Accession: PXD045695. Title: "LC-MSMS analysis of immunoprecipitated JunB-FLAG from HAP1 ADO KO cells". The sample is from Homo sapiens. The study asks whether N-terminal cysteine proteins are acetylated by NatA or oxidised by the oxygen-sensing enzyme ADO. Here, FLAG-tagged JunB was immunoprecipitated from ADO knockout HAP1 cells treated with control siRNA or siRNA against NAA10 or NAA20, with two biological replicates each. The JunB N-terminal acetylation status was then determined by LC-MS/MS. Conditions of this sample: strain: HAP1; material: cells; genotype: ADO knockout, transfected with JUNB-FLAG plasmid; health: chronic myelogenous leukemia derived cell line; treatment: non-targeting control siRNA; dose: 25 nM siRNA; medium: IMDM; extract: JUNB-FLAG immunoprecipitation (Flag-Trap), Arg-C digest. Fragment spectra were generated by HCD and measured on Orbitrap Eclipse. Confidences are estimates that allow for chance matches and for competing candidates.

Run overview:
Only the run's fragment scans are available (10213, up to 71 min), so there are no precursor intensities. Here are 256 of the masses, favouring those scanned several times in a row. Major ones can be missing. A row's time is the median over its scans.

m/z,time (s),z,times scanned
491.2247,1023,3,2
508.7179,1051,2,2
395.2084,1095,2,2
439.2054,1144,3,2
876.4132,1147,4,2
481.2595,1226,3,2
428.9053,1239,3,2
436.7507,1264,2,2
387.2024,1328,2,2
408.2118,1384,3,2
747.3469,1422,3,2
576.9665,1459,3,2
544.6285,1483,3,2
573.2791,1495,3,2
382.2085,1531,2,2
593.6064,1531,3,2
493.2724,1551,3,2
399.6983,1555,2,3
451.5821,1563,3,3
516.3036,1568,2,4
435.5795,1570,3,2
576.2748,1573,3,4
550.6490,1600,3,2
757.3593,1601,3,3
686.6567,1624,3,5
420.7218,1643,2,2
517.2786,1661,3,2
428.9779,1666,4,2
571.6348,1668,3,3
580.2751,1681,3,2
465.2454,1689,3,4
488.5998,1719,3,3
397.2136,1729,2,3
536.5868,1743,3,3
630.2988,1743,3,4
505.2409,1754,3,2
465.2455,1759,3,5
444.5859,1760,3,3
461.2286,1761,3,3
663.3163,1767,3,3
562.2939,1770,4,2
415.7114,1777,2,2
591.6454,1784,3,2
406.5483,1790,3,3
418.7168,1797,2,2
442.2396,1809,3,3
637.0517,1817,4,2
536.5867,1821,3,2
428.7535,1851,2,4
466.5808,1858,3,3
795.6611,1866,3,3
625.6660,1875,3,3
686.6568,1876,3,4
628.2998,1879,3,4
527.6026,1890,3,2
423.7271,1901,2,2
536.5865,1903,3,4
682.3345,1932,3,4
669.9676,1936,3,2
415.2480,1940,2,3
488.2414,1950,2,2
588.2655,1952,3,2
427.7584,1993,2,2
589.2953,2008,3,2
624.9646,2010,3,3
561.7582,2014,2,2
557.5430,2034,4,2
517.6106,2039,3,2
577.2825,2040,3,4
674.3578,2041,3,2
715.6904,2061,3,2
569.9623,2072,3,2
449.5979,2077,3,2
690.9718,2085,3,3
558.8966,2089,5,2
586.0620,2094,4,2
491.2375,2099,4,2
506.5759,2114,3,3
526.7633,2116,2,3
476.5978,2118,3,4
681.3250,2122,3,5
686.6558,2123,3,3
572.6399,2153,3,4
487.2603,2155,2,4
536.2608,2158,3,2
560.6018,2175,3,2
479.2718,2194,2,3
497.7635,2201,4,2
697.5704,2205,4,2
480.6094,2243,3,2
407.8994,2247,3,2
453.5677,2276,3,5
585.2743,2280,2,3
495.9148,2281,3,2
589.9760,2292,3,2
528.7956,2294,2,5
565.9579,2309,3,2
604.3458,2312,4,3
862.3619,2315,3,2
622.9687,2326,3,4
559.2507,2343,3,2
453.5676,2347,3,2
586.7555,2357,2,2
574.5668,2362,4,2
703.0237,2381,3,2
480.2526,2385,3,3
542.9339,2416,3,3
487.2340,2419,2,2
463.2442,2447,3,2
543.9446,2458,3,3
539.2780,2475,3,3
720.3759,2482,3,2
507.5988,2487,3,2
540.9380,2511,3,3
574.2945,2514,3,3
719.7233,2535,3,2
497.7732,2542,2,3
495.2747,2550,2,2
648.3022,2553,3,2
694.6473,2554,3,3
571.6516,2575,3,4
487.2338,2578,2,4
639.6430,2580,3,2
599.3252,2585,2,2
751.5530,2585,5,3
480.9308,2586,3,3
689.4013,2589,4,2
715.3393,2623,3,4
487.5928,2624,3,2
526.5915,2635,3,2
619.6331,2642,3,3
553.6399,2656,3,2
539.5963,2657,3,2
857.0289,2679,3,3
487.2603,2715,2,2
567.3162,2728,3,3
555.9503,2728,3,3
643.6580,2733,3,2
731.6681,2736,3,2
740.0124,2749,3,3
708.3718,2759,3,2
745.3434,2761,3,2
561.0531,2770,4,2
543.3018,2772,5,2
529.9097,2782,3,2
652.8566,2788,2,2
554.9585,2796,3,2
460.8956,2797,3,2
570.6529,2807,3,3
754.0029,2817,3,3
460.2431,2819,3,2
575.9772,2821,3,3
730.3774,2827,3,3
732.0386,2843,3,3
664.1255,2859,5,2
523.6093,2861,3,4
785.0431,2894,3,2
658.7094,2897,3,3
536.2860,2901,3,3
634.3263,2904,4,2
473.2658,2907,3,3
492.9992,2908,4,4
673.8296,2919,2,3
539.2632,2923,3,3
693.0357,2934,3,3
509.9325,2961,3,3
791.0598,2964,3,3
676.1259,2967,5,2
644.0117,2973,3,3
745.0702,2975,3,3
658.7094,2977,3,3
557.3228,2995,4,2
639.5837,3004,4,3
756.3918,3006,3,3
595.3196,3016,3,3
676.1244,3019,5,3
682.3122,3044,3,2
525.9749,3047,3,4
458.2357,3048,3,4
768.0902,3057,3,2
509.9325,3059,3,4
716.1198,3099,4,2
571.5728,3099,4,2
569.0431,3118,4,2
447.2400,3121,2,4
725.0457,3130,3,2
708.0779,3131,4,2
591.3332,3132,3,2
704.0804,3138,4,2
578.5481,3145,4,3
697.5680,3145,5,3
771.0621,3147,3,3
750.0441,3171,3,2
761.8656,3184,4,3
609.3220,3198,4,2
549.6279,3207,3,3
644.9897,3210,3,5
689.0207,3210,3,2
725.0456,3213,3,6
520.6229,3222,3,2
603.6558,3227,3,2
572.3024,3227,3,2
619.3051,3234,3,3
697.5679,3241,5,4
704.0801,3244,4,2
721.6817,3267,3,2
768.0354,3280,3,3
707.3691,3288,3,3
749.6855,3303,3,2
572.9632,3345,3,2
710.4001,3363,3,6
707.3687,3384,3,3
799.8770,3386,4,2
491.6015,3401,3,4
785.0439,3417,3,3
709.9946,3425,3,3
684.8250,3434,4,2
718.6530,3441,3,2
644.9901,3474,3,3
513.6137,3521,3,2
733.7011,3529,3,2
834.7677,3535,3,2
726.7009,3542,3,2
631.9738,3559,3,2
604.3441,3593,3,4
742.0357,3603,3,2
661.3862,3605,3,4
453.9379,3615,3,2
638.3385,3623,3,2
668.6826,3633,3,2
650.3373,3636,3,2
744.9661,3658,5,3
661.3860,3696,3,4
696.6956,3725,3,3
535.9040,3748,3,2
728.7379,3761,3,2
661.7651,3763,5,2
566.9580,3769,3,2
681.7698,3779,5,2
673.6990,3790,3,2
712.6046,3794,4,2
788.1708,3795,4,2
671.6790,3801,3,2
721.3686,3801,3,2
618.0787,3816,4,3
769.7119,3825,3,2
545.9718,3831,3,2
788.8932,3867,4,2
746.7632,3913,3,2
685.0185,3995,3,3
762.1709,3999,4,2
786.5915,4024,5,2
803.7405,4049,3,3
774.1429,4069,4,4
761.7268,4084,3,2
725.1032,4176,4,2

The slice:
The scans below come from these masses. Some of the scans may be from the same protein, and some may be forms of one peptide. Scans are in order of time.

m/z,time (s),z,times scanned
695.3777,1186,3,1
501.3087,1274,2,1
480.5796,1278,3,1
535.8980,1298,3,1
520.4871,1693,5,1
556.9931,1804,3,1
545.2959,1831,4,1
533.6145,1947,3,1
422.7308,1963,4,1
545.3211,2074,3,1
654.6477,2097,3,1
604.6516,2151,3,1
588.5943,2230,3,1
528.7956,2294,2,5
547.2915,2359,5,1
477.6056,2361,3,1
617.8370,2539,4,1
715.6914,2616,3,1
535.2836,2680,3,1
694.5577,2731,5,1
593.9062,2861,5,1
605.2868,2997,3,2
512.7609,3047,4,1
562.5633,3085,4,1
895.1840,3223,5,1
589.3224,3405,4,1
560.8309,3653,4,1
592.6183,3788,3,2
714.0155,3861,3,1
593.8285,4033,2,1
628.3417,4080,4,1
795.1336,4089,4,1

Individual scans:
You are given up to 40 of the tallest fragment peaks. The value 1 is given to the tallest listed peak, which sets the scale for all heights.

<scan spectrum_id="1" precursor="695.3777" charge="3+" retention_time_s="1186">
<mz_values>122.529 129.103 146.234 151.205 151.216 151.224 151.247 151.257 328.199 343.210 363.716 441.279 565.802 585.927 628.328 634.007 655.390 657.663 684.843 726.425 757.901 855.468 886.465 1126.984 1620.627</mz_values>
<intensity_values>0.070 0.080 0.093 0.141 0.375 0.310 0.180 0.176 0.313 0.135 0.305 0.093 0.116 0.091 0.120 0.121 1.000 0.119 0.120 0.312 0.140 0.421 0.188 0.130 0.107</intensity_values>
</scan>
Fragment assignments:
328.20	y6(2+)
343.21	y3
363.72	y7(2+)
441.28	b4
565.80	b10(2+)
634.01	y17(3+)
655.39	y6
684.84	y13-H2O(2+)
726.43	y7
757.90	y14(2+)
855.47	y8
886.47	y16(2+)
Hits: {"LAQKEKTAMEVEAPSKPAR": "90%"}
Source protein: Uncharacterized protein C11orf98 (C11orf98, E9PRG8)

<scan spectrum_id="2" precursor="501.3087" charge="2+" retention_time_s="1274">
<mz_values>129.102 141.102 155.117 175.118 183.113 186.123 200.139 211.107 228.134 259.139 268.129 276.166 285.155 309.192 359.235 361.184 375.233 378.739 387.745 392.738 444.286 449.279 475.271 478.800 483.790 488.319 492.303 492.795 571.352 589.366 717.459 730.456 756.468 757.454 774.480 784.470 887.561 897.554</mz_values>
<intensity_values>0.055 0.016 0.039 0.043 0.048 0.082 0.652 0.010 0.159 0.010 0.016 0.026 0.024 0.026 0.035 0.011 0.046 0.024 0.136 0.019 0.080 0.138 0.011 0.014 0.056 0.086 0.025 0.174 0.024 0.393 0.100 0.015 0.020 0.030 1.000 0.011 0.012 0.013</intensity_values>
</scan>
Fragment assignments:
175.12	y1
186.12	int. GK
200.14	a2
211.11	b2-NH3
228.13	b2
259.14	y2-NH3
268.13	b3-NH3
276.17	y2
285.16	b3
359.24	y6(2+)
375.23	y3
378.74	y7-H2O(2+)
387.75	y7(2+)
444.29	y8(2+)
488.32	y4
492.30	p-H2O(2+)
492.80	p-NH3(2+)
571.35	y5-H2O
589.37	y5
717.46	y6
756.47	y7-H2O
757.45	y7-NH3
774.48	y7
887.56	y8
Hits: {"NIGKTLVTR": "99%"}
Source protein: Small ribosomal subunit protein eS1 (RPS3A, P61247)

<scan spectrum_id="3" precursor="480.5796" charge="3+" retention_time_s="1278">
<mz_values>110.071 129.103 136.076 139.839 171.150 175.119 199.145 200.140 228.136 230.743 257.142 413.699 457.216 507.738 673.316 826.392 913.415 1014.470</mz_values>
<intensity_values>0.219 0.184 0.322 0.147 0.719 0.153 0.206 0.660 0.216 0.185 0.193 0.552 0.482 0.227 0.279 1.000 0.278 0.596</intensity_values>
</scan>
Fragment assignments:
110.07	H immonium
171.15	a2
175.12	y1
199.15	b2
200.14	int. NI-CO
228.14	int. NI
413.70	y8(2+)
457.22	y9(2+)
507.74	y10(2+)
826.39	y8
913.42	y9
1014.47	y10
Hits: {"VVNITSPGHDASSR": "90%"}
Source protein: ETS-related transcription factor Elf-2 (ELF2, Q15723)

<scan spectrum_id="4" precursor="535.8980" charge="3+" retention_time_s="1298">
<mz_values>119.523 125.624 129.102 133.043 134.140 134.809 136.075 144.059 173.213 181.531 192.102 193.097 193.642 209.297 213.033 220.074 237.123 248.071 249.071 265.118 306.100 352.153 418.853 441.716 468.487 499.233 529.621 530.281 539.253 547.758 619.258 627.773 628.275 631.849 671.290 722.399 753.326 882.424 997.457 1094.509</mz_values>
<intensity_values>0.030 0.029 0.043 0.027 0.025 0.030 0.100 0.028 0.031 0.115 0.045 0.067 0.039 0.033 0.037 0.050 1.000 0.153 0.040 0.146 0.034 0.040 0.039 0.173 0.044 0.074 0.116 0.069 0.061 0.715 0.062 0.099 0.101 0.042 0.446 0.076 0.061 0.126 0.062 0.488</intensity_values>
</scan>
Fragment assignments:
133.04	C(cam) immonium
136.08	Y immonium
220.07	int. SC(cam)-CO
237.12	a2
248.07	int. SC(cam)
265.12	b2
352.15	b3
418.85	y10(3+)
441.72	y7(2+)
499.23	y8(2+)
539.25	y9-NH3(2+)
547.76	y9(2+)
619.26	y10-NH3(2+)
627.77	y10(2+)
628.28	y10(2+) M+1
671.29	y11(2+)
722.40	y6
882.42	y7
997.46	y8
1094.51	y9
Hits: {"TYSC(cam)PDC(cam)GKTFNR": "99%"}
Source protein: Zinc finger protein 768 (ZNF768, Q9H5H4)

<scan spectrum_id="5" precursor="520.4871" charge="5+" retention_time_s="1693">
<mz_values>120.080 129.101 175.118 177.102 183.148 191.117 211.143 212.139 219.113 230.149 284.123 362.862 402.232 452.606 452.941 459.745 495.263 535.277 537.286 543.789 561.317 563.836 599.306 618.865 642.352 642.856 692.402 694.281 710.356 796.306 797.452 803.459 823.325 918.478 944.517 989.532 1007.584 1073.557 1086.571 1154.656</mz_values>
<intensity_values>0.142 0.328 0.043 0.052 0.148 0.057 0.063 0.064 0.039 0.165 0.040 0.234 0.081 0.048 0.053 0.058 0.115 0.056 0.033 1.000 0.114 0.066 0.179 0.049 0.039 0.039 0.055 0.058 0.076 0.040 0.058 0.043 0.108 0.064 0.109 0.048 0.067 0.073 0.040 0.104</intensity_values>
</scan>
Fragment assignments:
120.08	F immonium
175.12	y1
183.15	int. PI-CO
211.14	int. PI
212.14	b2-H2O
230.15	b2
284.12	int. PAD
362.86	y9(3+)
402.23	y6(2+)
459.75	y7(2+)
495.26	y8(2+)
535.28	y9-NH3(2+)
543.79	y9(2+)
561.32	y4
599.31	y10-H2O(2+)
618.87	b12(2+)
692.40	b13(2+)
710.36	y12(2+)
803.46	y6
918.48	y7
1086.57	y9
Hits: {"TKPIPKKGTVEGFEPADNKC(cam)LLR": "90%"}
Source protein: Signal recognition particle 14 kDa protein (SRP14, P37108)

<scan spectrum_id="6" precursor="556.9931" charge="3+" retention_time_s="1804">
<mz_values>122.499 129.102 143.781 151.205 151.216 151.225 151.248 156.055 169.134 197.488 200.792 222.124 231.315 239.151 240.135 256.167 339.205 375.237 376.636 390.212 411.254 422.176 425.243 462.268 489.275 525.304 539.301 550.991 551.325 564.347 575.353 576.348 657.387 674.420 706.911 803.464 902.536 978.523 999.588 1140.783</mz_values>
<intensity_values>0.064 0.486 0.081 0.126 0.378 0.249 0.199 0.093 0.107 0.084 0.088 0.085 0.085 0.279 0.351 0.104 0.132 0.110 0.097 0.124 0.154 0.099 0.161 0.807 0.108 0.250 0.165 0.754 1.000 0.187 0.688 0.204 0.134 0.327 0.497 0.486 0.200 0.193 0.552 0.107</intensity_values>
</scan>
Fragment assignments:
239.15	b2-H2O
240.14	b2-NH3
339.21	b3-NH3
375.24	y3
425.24	b8-NH3(2+)
462.27	y4
489.28	b9-H2O(2+)
539.30	b10-NH3(2+)
550.99	p-H2O(3+)
551.33	p-NH3(3+)
564.35	y10(2+)
575.35	y5
674.42	y6
706.91	y13(2+)
803.46	y7
902.54	y8
978.52	b9-NH3
999.59	y9
Hits: {"QKVGEKPVEVISLSR": "99%"}
Source protein: Immunoglobulin superfamily member 3 (IGSF3, O75054)

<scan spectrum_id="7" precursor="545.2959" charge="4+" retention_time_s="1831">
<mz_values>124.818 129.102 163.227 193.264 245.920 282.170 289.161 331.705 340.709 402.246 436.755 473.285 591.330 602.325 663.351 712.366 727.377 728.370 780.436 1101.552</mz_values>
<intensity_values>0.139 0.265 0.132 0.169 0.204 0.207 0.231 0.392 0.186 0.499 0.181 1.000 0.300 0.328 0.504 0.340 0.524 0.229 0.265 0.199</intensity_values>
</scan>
Fragment assignments:
289.16	y2
402.25	y3
473.29	y4
591.33	b5-H2O
602.33	y5
727.38	y12-NH3(2+)
Hits: {"EHKTLVQQLKEQNEALNR": "90%"}
Source protein: FYVE and coiled-coil domain-containing protein 1 (FYCO1, Q9BQS8)

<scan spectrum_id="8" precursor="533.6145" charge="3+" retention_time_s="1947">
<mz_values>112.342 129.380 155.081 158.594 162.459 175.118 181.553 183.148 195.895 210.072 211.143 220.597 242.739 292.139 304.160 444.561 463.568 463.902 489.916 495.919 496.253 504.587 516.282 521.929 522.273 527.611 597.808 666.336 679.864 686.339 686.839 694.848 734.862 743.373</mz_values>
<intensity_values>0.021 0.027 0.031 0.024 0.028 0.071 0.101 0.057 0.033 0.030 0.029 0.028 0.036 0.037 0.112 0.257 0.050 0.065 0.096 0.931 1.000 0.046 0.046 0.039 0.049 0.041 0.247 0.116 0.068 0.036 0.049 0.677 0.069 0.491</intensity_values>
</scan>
Fragment assignments:
175.12	y1
183.15	a2
211.14	b2
292.14	int. PGH
304.16	y2
444.56	y10(3+)
463.57	y11(3+)
463.90	y11(3+) M+1
495.92	y12(3+)
496.25	y12(3+) M+1
527.61	p-H2O(3+)
597.81	y9(2+)
666.34	y10(2+)
686.34	y11-NH3(2+)
686.84	y11-NH3(2+) M+1
694.85	y11(2+)
734.86	y12-NH3(2+)
743.37	y12(2+)
Hits: {"LPGHYLRSLEEER": "99%"}
Source protein: Large ribosomal subunit protein bL28m (MRPL28, Q13084)

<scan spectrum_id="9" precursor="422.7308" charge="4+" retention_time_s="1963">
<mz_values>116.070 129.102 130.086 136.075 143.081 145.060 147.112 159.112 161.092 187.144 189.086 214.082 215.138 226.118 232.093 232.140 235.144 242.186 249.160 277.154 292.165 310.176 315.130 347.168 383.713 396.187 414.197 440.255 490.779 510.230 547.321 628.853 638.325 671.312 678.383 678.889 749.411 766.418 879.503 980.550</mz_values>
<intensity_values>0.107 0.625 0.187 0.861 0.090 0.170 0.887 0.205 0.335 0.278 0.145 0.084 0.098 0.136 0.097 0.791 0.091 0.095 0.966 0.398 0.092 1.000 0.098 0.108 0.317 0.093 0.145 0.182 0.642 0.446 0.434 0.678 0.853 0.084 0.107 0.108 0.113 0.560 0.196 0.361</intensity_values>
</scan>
Fragment assignments:
136.08	Y immonium
145.06	int. SG
161.09	a2
187.14	int. IT-CO
189.09	b2
214.08	int. SGS-H2O
215.14	int. IT
232.09	int. SGS
232.14	y2
242.19	int. LK
249.16	int. YI-CO
277.15	int. YI
292.17	int. KY
315.13	b4-H2O
347.17	y3
383.71	y6(2+)
414.20	b5-H2O
440.26	y7(2+)
490.78	y8(2+)
510.23	y4
547.32	y9(2+)
628.85	y10(2+)
638.33	y5
678.38	y11(2+)
678.89	y11(2+) M+1
766.42	y6
879.50	y7
980.55	y8
Hits: {"TSGSVYITLKKYDGR": "99%"}
Source protein: Signal recognition particle 14 kDa protein (SRP14, P37108)

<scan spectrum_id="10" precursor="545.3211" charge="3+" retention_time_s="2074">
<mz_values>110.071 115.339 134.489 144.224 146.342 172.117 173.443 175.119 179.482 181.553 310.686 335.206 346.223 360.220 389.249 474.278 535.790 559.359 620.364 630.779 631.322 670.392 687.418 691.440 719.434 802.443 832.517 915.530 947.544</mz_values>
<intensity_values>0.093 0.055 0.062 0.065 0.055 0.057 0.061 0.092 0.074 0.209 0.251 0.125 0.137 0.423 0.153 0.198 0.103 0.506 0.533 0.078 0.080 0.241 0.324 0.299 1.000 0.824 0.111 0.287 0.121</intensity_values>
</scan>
Fragment assignments:
110.07	H immonium
175.12	y1
310.69	b6(2+)
335.21	y6-H2O(2+)
360.22	b7(2+)
389.25	y3
474.28	b9(2+)
559.36	y5
620.36	b6
670.39	y6-NH3
687.42	y6
691.44	a7
719.43	b7
802.44	y7
832.52	b8
915.53	y8
947.54	b9
Hits: {"HRVVGAVIDQGLITR": "99%"}
Source protein: Uncharacterized protein C11orf98 (C11orf98, E9PRG8)

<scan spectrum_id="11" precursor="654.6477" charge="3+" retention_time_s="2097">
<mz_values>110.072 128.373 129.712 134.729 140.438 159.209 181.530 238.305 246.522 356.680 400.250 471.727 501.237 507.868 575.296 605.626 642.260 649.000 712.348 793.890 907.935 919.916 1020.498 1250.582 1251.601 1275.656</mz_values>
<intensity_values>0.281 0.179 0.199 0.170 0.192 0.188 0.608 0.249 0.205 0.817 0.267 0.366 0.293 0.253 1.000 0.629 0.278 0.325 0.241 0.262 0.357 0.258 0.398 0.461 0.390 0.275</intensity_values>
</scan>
Fragment assignments:
110.07	H immonium
356.68	y7(2+)
471.73	y9(2+)
501.24	y5-NH3
575.30	y6
605.63	y16(3+)
712.35	y7
793.89	y14(2+)
907.94	y16(2+)
1020.50	b8
1250.58	b10
Hits: {"FPMPRYIDTEHGGSQAR": "90%"}
Source protein: Protein transport protein Sec23A (SEC23A, Q15436)

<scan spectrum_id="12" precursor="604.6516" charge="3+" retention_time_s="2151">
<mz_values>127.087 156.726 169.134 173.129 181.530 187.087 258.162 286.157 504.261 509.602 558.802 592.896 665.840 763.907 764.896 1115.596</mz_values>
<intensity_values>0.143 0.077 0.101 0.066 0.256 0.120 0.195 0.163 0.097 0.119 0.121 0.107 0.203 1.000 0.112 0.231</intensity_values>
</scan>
Fragment assignments:
258.16	a2
286.16	b2
504.26	y5
665.84	y13(2+)
763.91	y15(2+)
1115.60	y11
Hits: {"VWPVNTPGKSLESQGGR": "90%"}
Source protein: CWF19-like protein 2 (CWF19L2, Q2TBE0)

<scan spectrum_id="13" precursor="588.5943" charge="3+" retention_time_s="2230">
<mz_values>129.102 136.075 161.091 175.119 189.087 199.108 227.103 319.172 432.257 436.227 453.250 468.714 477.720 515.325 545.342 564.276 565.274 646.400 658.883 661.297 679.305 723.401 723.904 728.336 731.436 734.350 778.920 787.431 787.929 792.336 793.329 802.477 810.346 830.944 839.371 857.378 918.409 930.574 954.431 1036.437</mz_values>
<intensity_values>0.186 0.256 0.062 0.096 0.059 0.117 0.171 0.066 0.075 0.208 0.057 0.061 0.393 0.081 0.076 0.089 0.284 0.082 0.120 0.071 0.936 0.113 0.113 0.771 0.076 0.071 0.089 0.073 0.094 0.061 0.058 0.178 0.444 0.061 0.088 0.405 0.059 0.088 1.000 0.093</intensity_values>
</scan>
Fragment assignments:
136.08	Y immonium
175.12	y1
199.11	b2-NH3
227.10	int. PE
468.71	y7-H2O(2+)
477.72	y7(2+)
564.28	b5
565.27	y4
661.30	b6-H2O
679.31	b6
728.34	y5
792.34	b7-H2O
810.35	b7
839.37	y6-H2O
857.38	y6
954.43	y7
1036.44	b9
Hits: {"KSGYQDMPEYENFR": "99%"}
Source protein: Protein transport protein Sec23A (SEC23A, Q15436)
Likely co-fragmented peptide: TSQETADVKASVLLGSR (3+), giving b2 189.09, y3 319.17, y4 432.26, y5 545.34, y7 731.44, y8 802.48, y9 930.57

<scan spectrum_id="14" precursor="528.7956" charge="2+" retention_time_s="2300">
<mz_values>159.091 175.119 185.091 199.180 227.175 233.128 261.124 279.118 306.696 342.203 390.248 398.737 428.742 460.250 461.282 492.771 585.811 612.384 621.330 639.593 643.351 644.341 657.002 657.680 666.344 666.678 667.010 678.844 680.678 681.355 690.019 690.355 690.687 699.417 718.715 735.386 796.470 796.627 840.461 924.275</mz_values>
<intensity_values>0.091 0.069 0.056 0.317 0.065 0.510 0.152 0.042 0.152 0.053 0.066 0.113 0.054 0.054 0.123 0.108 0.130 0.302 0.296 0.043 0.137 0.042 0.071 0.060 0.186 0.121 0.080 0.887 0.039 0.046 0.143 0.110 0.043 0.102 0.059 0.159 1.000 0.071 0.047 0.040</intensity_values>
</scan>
Fragment assignments: no assignments
Hits: unassigned

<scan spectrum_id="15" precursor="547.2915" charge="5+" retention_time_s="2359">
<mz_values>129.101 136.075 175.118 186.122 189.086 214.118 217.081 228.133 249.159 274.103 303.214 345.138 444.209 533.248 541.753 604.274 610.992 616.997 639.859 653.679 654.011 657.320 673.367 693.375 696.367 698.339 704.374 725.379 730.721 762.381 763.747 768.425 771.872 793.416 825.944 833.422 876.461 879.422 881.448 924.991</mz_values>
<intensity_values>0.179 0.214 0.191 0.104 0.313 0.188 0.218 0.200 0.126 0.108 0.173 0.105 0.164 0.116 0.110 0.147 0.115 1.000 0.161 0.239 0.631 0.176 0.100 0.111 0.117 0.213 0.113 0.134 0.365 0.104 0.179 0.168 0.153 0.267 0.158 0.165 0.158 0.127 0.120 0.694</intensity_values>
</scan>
Fragment assignments:
175.12	y1
186.12	int. VN-CO
189.09	a2
214.12	int. VN
217.08	b2
228.13	int. VQ
274.10	b3
303.21	y2
345.14	b4
444.21	b5
617.00	y15(3+)
639.86	y10(2+)
657.32	b7
704.37	y11(2+)
730.72	y18(3+)
763.75	y19(3+)
768.43	y12(2+)
825.94	y13(2+)
876.46	y14(2+)
924.99	y15(2+)
Hits: {"SEGAVVNVQPTDKEFTVRLETEKR": "99%"}
Source protein: Immunoglobulin superfamily member 3 (IGSF3, O75054)

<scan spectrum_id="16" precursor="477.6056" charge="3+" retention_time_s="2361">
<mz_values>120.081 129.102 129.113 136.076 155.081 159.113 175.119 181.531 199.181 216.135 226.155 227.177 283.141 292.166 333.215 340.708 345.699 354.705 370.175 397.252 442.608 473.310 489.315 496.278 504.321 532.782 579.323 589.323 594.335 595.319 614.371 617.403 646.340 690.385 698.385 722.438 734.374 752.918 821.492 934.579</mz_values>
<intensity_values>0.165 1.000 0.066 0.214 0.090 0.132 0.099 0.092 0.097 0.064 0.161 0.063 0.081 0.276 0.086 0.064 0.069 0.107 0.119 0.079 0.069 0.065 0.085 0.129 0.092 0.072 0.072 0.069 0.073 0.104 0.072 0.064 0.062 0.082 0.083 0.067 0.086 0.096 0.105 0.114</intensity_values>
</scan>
Fragment assignments:
473.31	y5
579.32	b10(2+)
Hits: {"ISKLEQQMAKIAA": "60%", "other": "40%"}
Source protein: Coronin-1C (CORO1C, Q9ULV4), if the peptide is right

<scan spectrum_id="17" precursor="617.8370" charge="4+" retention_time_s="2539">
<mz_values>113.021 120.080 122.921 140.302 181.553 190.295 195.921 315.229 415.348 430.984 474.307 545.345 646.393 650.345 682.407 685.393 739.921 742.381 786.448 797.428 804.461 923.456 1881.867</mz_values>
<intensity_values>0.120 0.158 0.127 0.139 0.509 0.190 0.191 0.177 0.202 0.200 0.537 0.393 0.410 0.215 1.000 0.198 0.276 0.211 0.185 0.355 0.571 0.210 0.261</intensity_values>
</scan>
Fragment assignments:
120.08	F immonium
474.31	y4
545.35	y5
646.39	y6
786.45	y8-H2O
797.43	b15(2+)
804.46	y8
Hits: {"GVLHTFSPSPKLQNSASATALVSR": "90%"}
Source protein: Transcriptional repressor p66-alpha (GATAD2A, Q86YP4)

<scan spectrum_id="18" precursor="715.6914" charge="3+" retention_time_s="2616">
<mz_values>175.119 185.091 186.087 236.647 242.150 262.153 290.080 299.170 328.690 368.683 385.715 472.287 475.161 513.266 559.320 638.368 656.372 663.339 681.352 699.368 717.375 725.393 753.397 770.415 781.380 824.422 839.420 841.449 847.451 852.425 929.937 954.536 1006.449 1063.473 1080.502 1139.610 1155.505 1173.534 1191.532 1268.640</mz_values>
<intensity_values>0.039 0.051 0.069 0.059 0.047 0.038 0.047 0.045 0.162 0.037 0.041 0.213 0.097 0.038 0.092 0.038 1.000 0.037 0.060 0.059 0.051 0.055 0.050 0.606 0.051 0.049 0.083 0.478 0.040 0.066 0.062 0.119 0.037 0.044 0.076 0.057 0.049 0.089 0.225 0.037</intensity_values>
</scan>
Fragment assignments:
175.12	y1
185.09	int. PS
186.09	int. GQ
236.65	y4(2+)
242.15	b3
262.15	y2
290.08	int. C(cam)E
299.17	int. GQI
328.69	y6(2+)
385.72	y7(2+)
472.29	y4
475.16	int. C(cam)EGQ
513.27	b6-H2O
559.32	y5
638.37	y6-H2O
656.37	y6
699.37	b8-H2O
717.38	b8
770.42	y7
824.42	y8-NH3
841.45	y8
954.54	y9
1006.45	b10
1063.47	b11
1139.61	y11
1191.53	b12
Hits: {"AGISTTSVC(cam)EGQIANPSPISR": "99%"}
Source protein: Protein FAM222B (FAM222B, Q8WU58)

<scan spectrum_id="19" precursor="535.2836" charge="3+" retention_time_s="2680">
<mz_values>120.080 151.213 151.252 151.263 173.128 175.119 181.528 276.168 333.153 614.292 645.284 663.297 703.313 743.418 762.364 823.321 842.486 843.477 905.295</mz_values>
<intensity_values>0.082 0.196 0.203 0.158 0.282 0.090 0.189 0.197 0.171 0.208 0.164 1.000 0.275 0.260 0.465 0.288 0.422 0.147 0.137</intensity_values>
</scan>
Fragment assignments:
175.12	y1
276.17	y2
645.28	y5-H2O
663.30	y5
743.42	b7
762.36	y6
842.49	b8
Hits: {"IAKLMADVVEEETR": "90%"}
Source protein: mRNA-decapping enzyme 1A (DCP1A, Q9NPI6)

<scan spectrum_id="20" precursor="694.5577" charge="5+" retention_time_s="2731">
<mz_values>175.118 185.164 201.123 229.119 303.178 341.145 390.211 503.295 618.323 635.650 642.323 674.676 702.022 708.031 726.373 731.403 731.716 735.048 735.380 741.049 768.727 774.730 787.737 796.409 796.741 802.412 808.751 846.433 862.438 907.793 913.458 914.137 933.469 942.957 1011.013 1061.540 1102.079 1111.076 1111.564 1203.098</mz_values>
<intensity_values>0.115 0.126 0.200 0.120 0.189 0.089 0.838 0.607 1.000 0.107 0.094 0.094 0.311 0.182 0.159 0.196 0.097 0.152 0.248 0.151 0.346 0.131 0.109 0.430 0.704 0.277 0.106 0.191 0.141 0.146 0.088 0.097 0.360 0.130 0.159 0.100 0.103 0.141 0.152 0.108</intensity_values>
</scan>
Fragment assignments:
175.12	y1
185.16	a2
201.12	int. VT
229.12	int. DL
303.18	y3
390.21	y4
503.30	y5
618.32	y6
708.03	b19(3+)
731.40	y7
741.05	b20(3+)
774.73	b21(3+)
846.43	y8
913.46	b25(3+)
933.47	y9
1011.01	b18(2+)
1061.54	b19(2+)
1111.08	b20(2+)
1203.10	b22-H2O(2+)
Hits: {"LVTAKTESVQYDHPNHTVTVTTISDLDLSGAR": "90%"}
Source protein: Nucleolar protein 12 (NOL12, Q9UGY1)

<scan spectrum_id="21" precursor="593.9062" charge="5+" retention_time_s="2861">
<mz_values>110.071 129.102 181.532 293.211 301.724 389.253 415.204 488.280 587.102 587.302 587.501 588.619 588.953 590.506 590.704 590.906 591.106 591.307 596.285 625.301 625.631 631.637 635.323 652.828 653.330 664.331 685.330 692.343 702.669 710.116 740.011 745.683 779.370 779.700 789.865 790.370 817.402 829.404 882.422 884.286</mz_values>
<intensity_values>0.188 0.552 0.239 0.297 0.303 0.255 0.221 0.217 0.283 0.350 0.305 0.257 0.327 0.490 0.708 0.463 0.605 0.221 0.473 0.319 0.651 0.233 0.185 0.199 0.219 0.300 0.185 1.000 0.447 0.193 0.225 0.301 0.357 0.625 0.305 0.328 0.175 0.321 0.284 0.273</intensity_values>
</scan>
Fragment assignments:
110.07	H immonium
389.25	y3
415.20	y7(2+)
488.28	b8(2+)
588.62	y15(3+)
588.95	y15(3+) M+1
590.51	p-NH3(5+)
590.70	p-NH3(5+) M+1
590.91	p-NH3(5+) M+2
591.11	p-NH3(5+) M+3
596.29	y10(2+)
635.32	y5
652.83	y11(2+)
653.33	y11(2+) M+1
664.33	y17(3+)
692.34	y6
702.67	y18(3+)
745.68	y19(3+)
779.37	y20(3+)
779.70	y20(3+) M+1
789.87	y13(2+)
790.37	y13(2+) M+1
829.40	y7
882.42	y15(2+)
Hits: {"KFKLITEDVQGKNC(cam)LTNFHGMDLTR": "99%"}
Source protein: Small ribosomal subunit protein eS1 (RPS3A, P61247)

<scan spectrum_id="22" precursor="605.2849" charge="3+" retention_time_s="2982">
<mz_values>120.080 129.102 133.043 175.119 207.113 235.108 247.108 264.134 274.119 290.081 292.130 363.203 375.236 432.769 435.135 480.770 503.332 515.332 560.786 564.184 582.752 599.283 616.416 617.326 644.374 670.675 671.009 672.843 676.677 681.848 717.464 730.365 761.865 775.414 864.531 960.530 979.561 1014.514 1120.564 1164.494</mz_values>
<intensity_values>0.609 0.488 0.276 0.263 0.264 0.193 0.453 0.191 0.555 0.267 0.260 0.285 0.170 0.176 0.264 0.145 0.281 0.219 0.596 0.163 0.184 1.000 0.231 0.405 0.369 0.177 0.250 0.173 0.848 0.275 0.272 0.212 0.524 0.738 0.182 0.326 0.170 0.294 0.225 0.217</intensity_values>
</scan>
Fragment assignments:
133.04	C(cam) immonium
175.12	y1
264.13	a2
274.12	b2-H2O
290.08	int. C(cam)E
292.13	b2
435.14	b3-NH3
480.77	y8(2+)
515.33	y4
560.79	y9(2+)
599.28	p-H2O(3+)
617.33	y10(2+)
644.37	y5
672.84	y11-H2O(2+)
681.85	y11(2+)
761.87	y12(2+)
775.41	y6
960.53	y8
1120.56	y9
Hits: {"QYC(cam)ELC(cam)GKMENLLR": "99%"}
Source protein: Egl nine homolog 1 (EGLN1, Q9GZT9)

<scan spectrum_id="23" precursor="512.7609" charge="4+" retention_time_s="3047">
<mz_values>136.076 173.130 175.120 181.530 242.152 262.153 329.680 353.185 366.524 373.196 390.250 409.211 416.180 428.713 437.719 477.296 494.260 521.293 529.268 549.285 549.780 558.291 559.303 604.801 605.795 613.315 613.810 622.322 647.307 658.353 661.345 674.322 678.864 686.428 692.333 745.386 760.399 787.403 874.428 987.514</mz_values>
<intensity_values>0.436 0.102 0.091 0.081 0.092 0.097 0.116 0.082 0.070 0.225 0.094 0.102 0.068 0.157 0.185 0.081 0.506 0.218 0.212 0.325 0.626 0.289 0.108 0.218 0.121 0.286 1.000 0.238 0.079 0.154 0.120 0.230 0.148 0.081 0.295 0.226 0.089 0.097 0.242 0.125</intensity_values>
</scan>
Fragment assignments:
136.08	Y immonium
175.12	y1
242.15	int. LQ
262.15	y2
329.68	y5(2+)
373.20	y6(2+)
390.25	y3
416.18	int. GTQE
428.71	y7-H2O(2+)
437.72	y7(2+)
494.26	y8(2+)
521.29	y4
529.27	b5
549.29	y9-H2O(2+)
549.78	y9-NH3(2+)
558.29	y9(2+)
613.32	y10-H2O(2+)
613.81	y10-NH3(2+)
622.32	y10(2+)
658.35	y5
674.32	b6-H2O
678.86	y11(2+)
692.33	b6
745.39	y6
760.40	y12(2+)
787.40	b7-H2O
874.43	y7
987.51	y8
Hits: {"LGTQEYLQQLESHMKSR": "99%"}
Source protein: Enhancer of mRNA-decapping protein 4 (EDC4, Q6P2E9)

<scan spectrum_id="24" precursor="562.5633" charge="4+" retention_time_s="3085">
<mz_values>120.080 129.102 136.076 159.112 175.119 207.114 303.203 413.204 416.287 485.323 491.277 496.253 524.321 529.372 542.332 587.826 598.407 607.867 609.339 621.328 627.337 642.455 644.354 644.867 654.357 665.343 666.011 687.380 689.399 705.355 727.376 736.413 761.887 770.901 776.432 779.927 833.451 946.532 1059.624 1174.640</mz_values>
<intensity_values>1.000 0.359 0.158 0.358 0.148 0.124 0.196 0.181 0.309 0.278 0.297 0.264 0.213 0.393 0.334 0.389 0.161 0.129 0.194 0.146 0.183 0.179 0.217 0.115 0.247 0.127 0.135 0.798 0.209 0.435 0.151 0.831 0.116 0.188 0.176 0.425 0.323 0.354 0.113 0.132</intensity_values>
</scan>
Fragment assignments:
120.08	F immonium
175.12	y1
413.20	int. PSID
491.28	y13(3+)
524.32	b5-H2O
542.33	b5
587.83	y10(2+)
689.40	b6
705.36	y6
736.41	y13(2+)
776.43	b7
779.93	y14(2+)
833.45	y7
946.53	y8
1059.62	y9
1174.64	y10
Hits: {"KLAQTFSPSIDILKSSNLER": "99%"}
Source protein: Threonine synthase-like 1 (THNSL1, Q8IYQ7)

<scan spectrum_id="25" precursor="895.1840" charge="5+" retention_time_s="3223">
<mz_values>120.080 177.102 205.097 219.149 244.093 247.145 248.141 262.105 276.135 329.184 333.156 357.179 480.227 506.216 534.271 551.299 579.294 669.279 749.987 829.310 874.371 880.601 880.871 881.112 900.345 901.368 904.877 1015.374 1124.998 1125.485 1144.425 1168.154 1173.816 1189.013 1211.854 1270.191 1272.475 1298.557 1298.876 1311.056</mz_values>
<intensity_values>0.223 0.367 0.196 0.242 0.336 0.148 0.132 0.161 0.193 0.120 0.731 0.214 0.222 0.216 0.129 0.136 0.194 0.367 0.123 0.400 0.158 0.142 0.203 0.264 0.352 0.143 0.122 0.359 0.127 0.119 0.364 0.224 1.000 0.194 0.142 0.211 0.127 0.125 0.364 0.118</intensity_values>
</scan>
Fragment assignments:
120.08	F immonium
177.10	a2
205.10	b2
219.15	int. FV-CO
244.09	int. SSS-H2O
247.15	int. FV
248.14	int. FQ-CO
262.11	int. SSS
276.14	int. FQ
333.16	b3
357.18	int. DLQ
480.23	b4
506.22	y4
551.30	a5
579.29	b5
669.28	y5
829.31	y6
900.35	y7
1015.37	y8
1144.43	y9
1173.82	y29(3+)
1272.48	y10
Hits: {"GFQFVSSSLPDIC(cam)YRC(cam)GESGHLAKDC(cam)DLQEDAC(cam)YNC(cam)GR": "90%"}
Source protein: CCHC-type zinc finger nucleic acid binding protein (CNBP, P62633)

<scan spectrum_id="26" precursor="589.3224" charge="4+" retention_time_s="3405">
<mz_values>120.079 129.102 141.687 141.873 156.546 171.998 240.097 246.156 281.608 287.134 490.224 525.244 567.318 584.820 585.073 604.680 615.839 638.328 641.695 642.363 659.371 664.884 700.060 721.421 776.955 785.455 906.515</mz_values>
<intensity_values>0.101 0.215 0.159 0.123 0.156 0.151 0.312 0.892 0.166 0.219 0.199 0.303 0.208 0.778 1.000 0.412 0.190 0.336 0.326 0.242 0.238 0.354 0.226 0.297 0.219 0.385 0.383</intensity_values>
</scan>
Fragment assignments:
240.10	b2-NH3
246.16	y2
287.13	int. QSA
490.22	y4
525.24	b5-H2O
584.82	p-H2O(4+)
585.07	p-NH3(4+)
604.68	y15(3+)
638.33	b6-H2O
664.88	y11(2+)
700.06	y18(3+)
721.42	y12(2+)
785.46	y13(2+)
906.52	y15(2+)
Hits: {"QQSAQLEQLVKELQLKEDAR": "90%"}
Source protein: FYVE and coiled-coil domain-containing protein 1 (FYCO1, Q9BQS8)

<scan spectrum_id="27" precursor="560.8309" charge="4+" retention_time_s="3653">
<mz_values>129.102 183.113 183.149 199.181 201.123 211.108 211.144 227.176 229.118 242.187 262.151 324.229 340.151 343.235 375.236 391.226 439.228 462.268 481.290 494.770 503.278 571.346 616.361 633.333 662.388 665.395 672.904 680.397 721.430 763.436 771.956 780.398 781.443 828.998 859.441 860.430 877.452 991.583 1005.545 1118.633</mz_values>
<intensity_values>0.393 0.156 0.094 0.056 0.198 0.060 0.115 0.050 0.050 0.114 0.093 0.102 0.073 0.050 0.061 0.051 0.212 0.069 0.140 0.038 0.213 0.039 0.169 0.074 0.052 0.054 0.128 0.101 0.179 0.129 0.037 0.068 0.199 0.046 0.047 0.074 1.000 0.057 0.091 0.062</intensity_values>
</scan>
Fragment assignments:
183.15	int. PL-CO
199.18	int. LI-CO
201.12	a2
211.11	b2-H2O
211.14	int. PL
227.18	int. LI
229.12	b2
242.19	int. KL
262.15	y2
324.23	int. PLI
340.15	b3-H2O
343.24	int. KLT
375.24	y3
391.23	b7-H2O(2+)
439.23	y8(2+)
462.27	y4
481.29	y13(3+)
503.28	y9(2+)
616.36	y11(2+)
633.33	y6
672.90	y12(2+)
680.40	b6-H2O
721.43	y13(2+)
763.44	y14-NH3(2+)
771.96	y14(2+)
780.40	y7
781.44	b7-H2O
859.44	y8-H2O
860.43	y8-NH3
877.45	y8
991.58	b9-H2O
1005.55	y9
1118.63	y10
Hits: {"EVEVKLTPLILKPFGNSISR": "99%"}
Source protein: Delta(14)-sterol reductase LBR (LBR, Q14739)

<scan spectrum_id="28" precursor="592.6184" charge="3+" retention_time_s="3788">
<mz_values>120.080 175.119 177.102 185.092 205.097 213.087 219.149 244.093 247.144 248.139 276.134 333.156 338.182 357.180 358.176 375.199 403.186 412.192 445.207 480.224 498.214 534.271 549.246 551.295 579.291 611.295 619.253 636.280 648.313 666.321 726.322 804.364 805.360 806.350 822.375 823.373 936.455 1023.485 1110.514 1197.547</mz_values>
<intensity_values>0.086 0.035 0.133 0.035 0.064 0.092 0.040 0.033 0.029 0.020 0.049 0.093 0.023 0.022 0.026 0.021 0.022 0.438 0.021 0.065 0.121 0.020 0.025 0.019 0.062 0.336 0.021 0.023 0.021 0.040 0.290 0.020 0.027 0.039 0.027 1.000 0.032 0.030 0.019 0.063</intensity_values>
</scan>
Against scan 25, the neutral mass is about 2696.05 Da lighter. Recurring here: scan 25's b2, b3, b4 and b5.
Fragment assignments:
120.08	F immonium
175.12	y1
177.10	a2
185.09	int. PD-CO
205.10	b2
213.09	int. PD
219.15	int. FV-CO
247.14	int. FV
248.14	int. FQ-CO
276.13	int. FQ
333.16	b3
338.18	y2
375.20	int. QFV
403.19	y6-H2O(2+)
412.19	y6(2+)
480.22	b4
498.21	y3
551.30	a5
579.29	b5
611.30	y4
648.31	b6-H2O
666.32	b6
726.32	y5
805.36	y6-H2O
806.35	y6-NH3
822.38	b8-H2O
823.37	y6
936.46	y7
1023.49	y8
1110.51	y9
1197.55	y10
Hits: {"GFQFVSSSLPDIC(cam)YR": "99%"}
Source protein: CCHC-type zinc finger nucleic acid binding protein (CNBP, P62633)

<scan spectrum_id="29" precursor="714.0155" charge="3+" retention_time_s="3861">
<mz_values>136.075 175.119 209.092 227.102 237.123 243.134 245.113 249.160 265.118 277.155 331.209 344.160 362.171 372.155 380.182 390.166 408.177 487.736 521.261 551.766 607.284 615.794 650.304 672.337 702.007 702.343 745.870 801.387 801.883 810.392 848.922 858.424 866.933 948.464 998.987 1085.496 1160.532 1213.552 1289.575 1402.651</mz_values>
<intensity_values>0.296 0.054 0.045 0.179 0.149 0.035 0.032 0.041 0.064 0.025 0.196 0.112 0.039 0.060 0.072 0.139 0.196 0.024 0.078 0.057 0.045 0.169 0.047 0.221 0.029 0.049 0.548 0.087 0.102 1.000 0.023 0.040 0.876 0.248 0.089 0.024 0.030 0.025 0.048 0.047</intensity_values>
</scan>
Fragment assignments:
136.08	Y immonium
175.12	y1
227.10	b2-H2O
237.12	int. TY-CO
243.13	int. LE
245.11	b2
249.16	int. YL-CO
265.12	int. TY
277.16	int. YL
331.21	y3
380.18	a3
390.17	b3-H2O
408.18	b3
487.74	y8(2+)
521.26	b4
551.77	y9(2+)
607.28	y10-NH3(2+)
615.79	y10(2+)
650.30	b5
672.34	y11(2+)
745.87	y12(2+)
801.39	y13-H2O(2+)
801.88	y13-NH3(2+)
810.39	y13(2+)
858.42	y14-NH3(2+)
866.93	y14(2+)
948.46	y15(2+)
998.99	y16(2+)
1085.50	y9-NH3
1213.55	y10-NH3
Hits: {"(ac)-TTYLEFIQQNEERDGVR": "99%"}
Source protein: Protein transport protein Sec23A (SEC23A, Q15436)

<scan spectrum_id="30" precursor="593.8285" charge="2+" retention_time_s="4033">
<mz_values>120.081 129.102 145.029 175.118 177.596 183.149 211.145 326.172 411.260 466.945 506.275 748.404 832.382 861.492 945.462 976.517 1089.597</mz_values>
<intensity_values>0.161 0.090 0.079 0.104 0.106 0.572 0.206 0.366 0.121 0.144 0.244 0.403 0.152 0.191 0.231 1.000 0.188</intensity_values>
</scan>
Fragment assignments:
175.12	y1
183.15	a2
211.15	b2
326.17	b3
506.28	y4
748.40	y6
861.49	y7
976.52	y8
1089.60	y9
Hits: {"PIDILEMLSR": "99%"}
Source protein: mRNA-decapping enzyme 1A (DCP1A, Q9NPI6)

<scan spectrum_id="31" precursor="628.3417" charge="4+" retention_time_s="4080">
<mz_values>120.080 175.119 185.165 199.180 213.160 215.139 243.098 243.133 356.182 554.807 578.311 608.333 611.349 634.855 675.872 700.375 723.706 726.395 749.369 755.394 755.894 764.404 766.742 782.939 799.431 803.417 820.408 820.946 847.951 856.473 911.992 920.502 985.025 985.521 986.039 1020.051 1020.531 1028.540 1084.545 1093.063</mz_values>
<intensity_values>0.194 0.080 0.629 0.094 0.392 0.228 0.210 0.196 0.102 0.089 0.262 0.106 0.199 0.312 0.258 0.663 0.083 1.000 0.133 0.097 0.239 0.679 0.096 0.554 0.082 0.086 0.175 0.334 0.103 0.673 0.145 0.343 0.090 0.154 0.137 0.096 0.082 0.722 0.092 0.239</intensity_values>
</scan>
Fragment assignments:
120.08	F immonium
175.12	y1
185.17	a2
213.16	b2
215.14	int. LT
243.13	int. LE
554.81	y8(2+)
611.35	y9(2+)
675.87	y10(2+)
726.40	y11(2+)
766.74	y18(3+)
782.94	y12(2+)
847.95	y13-NH3(2+)
856.47	y13(2+)
911.99	y14-NH3(2+)
920.50	y14(2+)
985.03	y15(2+)
985.52	y15(2+) M+1
1028.54	y16(2+)
1084.55	y17-NH3(2+)
1093.06	y17(2+)
Hits: {"VLLESEQFLTELTRLFQKC(cam)R": "99%"}
Source protein: Signal recognition particle 14 kDa protein (SRP14, P37108)

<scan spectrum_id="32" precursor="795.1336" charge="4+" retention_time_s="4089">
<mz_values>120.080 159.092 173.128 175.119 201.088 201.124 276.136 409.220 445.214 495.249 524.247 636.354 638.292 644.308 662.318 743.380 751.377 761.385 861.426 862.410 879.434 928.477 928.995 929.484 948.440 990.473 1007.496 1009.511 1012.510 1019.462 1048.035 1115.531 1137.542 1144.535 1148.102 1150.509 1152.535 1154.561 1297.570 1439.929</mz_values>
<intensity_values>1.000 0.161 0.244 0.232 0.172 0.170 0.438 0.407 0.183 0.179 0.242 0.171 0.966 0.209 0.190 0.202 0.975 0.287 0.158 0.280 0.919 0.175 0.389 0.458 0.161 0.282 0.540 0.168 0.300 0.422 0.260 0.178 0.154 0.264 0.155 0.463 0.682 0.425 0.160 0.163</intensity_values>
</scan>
Fragment assignments:
120.08	F immonium
175.12	y1
201.09	b2
276.14	int. FQ
409.22	y3
495.25	y8-H2O(2+)
524.25	y4
638.29	y5
644.31	b6-H2O
662.32	b6
743.38	b7-H2O
751.38	y6
761.39	b7
861.43	y7-H2O
862.41	y7-NH3
879.43	y7
990.47	y8-NH3
1007.50	y8
1137.54	y9-NH3
1152.54	y19(2+)
1154.56	y9
Hits: {"EAFQSVVLPAFEKSC(cam)QAMFQQINDSFR": "90%"}
Source protein: Enhancer of mRNA-decapping protein 4 (EDC4, Q6P2E9)

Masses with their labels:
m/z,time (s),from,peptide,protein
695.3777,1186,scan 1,LAQKEKTAMEVEAPSKPAR,C11orf98
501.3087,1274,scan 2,NIGKTLVTR,RPS3A
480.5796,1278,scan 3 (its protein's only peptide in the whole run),VVNITSPGHDASSR,ELF2 (rests on one peptide)
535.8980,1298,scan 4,TYSC(cam)PDC(cam)GKTFNR,ZNF768
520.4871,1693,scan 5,TKPIPKKGTVEGFEPADNKC(cam)LLR,SRP14
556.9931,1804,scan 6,QKVGEKPVEVISLSR,IGSF3
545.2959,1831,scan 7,EHKTLVQQLKEQNEALNR,FYCO1
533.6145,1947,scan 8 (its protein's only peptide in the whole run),LPGHYLRSLEEER,MRPL28 (rests on one peptide)
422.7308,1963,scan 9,TSGSVYITLKKYDGR,SRP14
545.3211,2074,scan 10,HRVVGAVIDQGLITR,C11orf98
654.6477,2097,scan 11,FPMPRYIDTEHGGSQAR,SEC23A
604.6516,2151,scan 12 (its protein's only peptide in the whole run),VWPVNTPGKSLESQGGR,CWF19L2 (rests on one peptide)
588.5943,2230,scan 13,KSGYQDMPEYENFR,SEC23A
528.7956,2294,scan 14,unknown,-
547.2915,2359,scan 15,SEGAVVNVQPTDKEFTVRLETEKR,IGSF3
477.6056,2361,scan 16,ISKLEQQMAKIAA (uncertain),"CORO1C, if the peptide is right"
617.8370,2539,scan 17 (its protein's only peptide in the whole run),GVLHTFSPSPKLQNSASATALVSR,GATAD2A (rests on one peptide)
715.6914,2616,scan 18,AGISTTSVC(cam)EGQIANPSPISR,FAM222B
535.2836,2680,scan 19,IAKLMADVVEEETR,DCP1A
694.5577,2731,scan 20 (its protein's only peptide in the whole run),LVTAKTESVQYDHPNHTVTVTTISDLDLSGAR,NOL12 (rests on one peptide)
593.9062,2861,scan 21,KFKLITEDVQGKNC(cam)LTNFHGMDLTR,RPS3A
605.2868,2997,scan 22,QYC(cam)ELC(cam)GKMENLLR,EGLN1
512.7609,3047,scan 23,LGTQEYLQQLESHMKSR,EDC4
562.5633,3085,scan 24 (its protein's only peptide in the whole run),KLAQTFSPSIDILKSSNLER,THNSL1 (rests on one peptide)
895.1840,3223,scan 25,GFQFVSSSLPDIC(cam)YRC(cam)GESGHLAKDC(cam)DLQEDAC(cam)YNC(cam)GR,CNBP
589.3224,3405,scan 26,QQSAQLEQLVKELQLKEDAR,FYCO1
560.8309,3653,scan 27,EVEVKLTPLILKPFGNSISR,LBR
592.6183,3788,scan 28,GFQFVSSSLPDIC(cam)YR,CNBP
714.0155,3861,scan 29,(ac)-TTYLEFIQQNEERDGVR,SEC23A
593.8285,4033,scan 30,PIDILEMLSR,DCP1A
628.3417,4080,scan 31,VLLESEQFLTELTRLFQKC(cam)R,SRP14
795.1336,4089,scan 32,EAFQSVVLPAFEKSC(cam)QAMFQQINDSFR,EDC4

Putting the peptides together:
- Scans 1 and 10: 2 peptides of Uncharacterized protein C11orf98 (C11orf98, E9PRG8). These scans cover residues 34-48 and 78-96 of its 123 residues.
- Scans 2 and 21: 2 peptides of Small ribosomal subunit protein eS1 (RPS3A, P61247). These scans cover residues 43-51 and 83-107 of its 264 residues.
- Scans 5, 9 and 31: 3 peptides of Signal recognition particle 14 kDa protein (SRP14, P37108). These scans cover residues 2-59 of its 136 residues.
- Scans 6 and 15: 2 peptides of Immunoglobulin superfamily member 3 (IGSF3, O75054). These scans cover residues 186-200 and 267-290 of its 1194 residues.
- Scans 7 and 26: 2 peptides of FYVE and coiled-coil domain-containing protein 1 (FYCO1, Q9BQS8). These scans cover residues 423-442 and 822-839 of its 1478 residues.
- Scans 11, 13 and 29: 3 peptides of Protein transport protein Sec23A (SEC23A, Q15436). These scans cover residues 2-18, 669-682 and 700-716 of its 765 residues.
- Scans 19 and 30: 2 peptides of mRNA-decapping enzyme 1A (DCP1A, Q9NPI6). These scans cover residues 118-131 and 154-163 of its 582 residues.
- Scans 23 and 32: 2 peptides of Enhancer of mRNA-decapping protein 4 (EDC4, Q6P2E9). These scans cover residues 1116-1159 of its 1401 residues.
- Scans 25 and 28: 2 peptides of CCHC-type zinc finger nucleic acid binding protein (CNBP, P62633). These scans cover residues 42-79 of its 177 residues.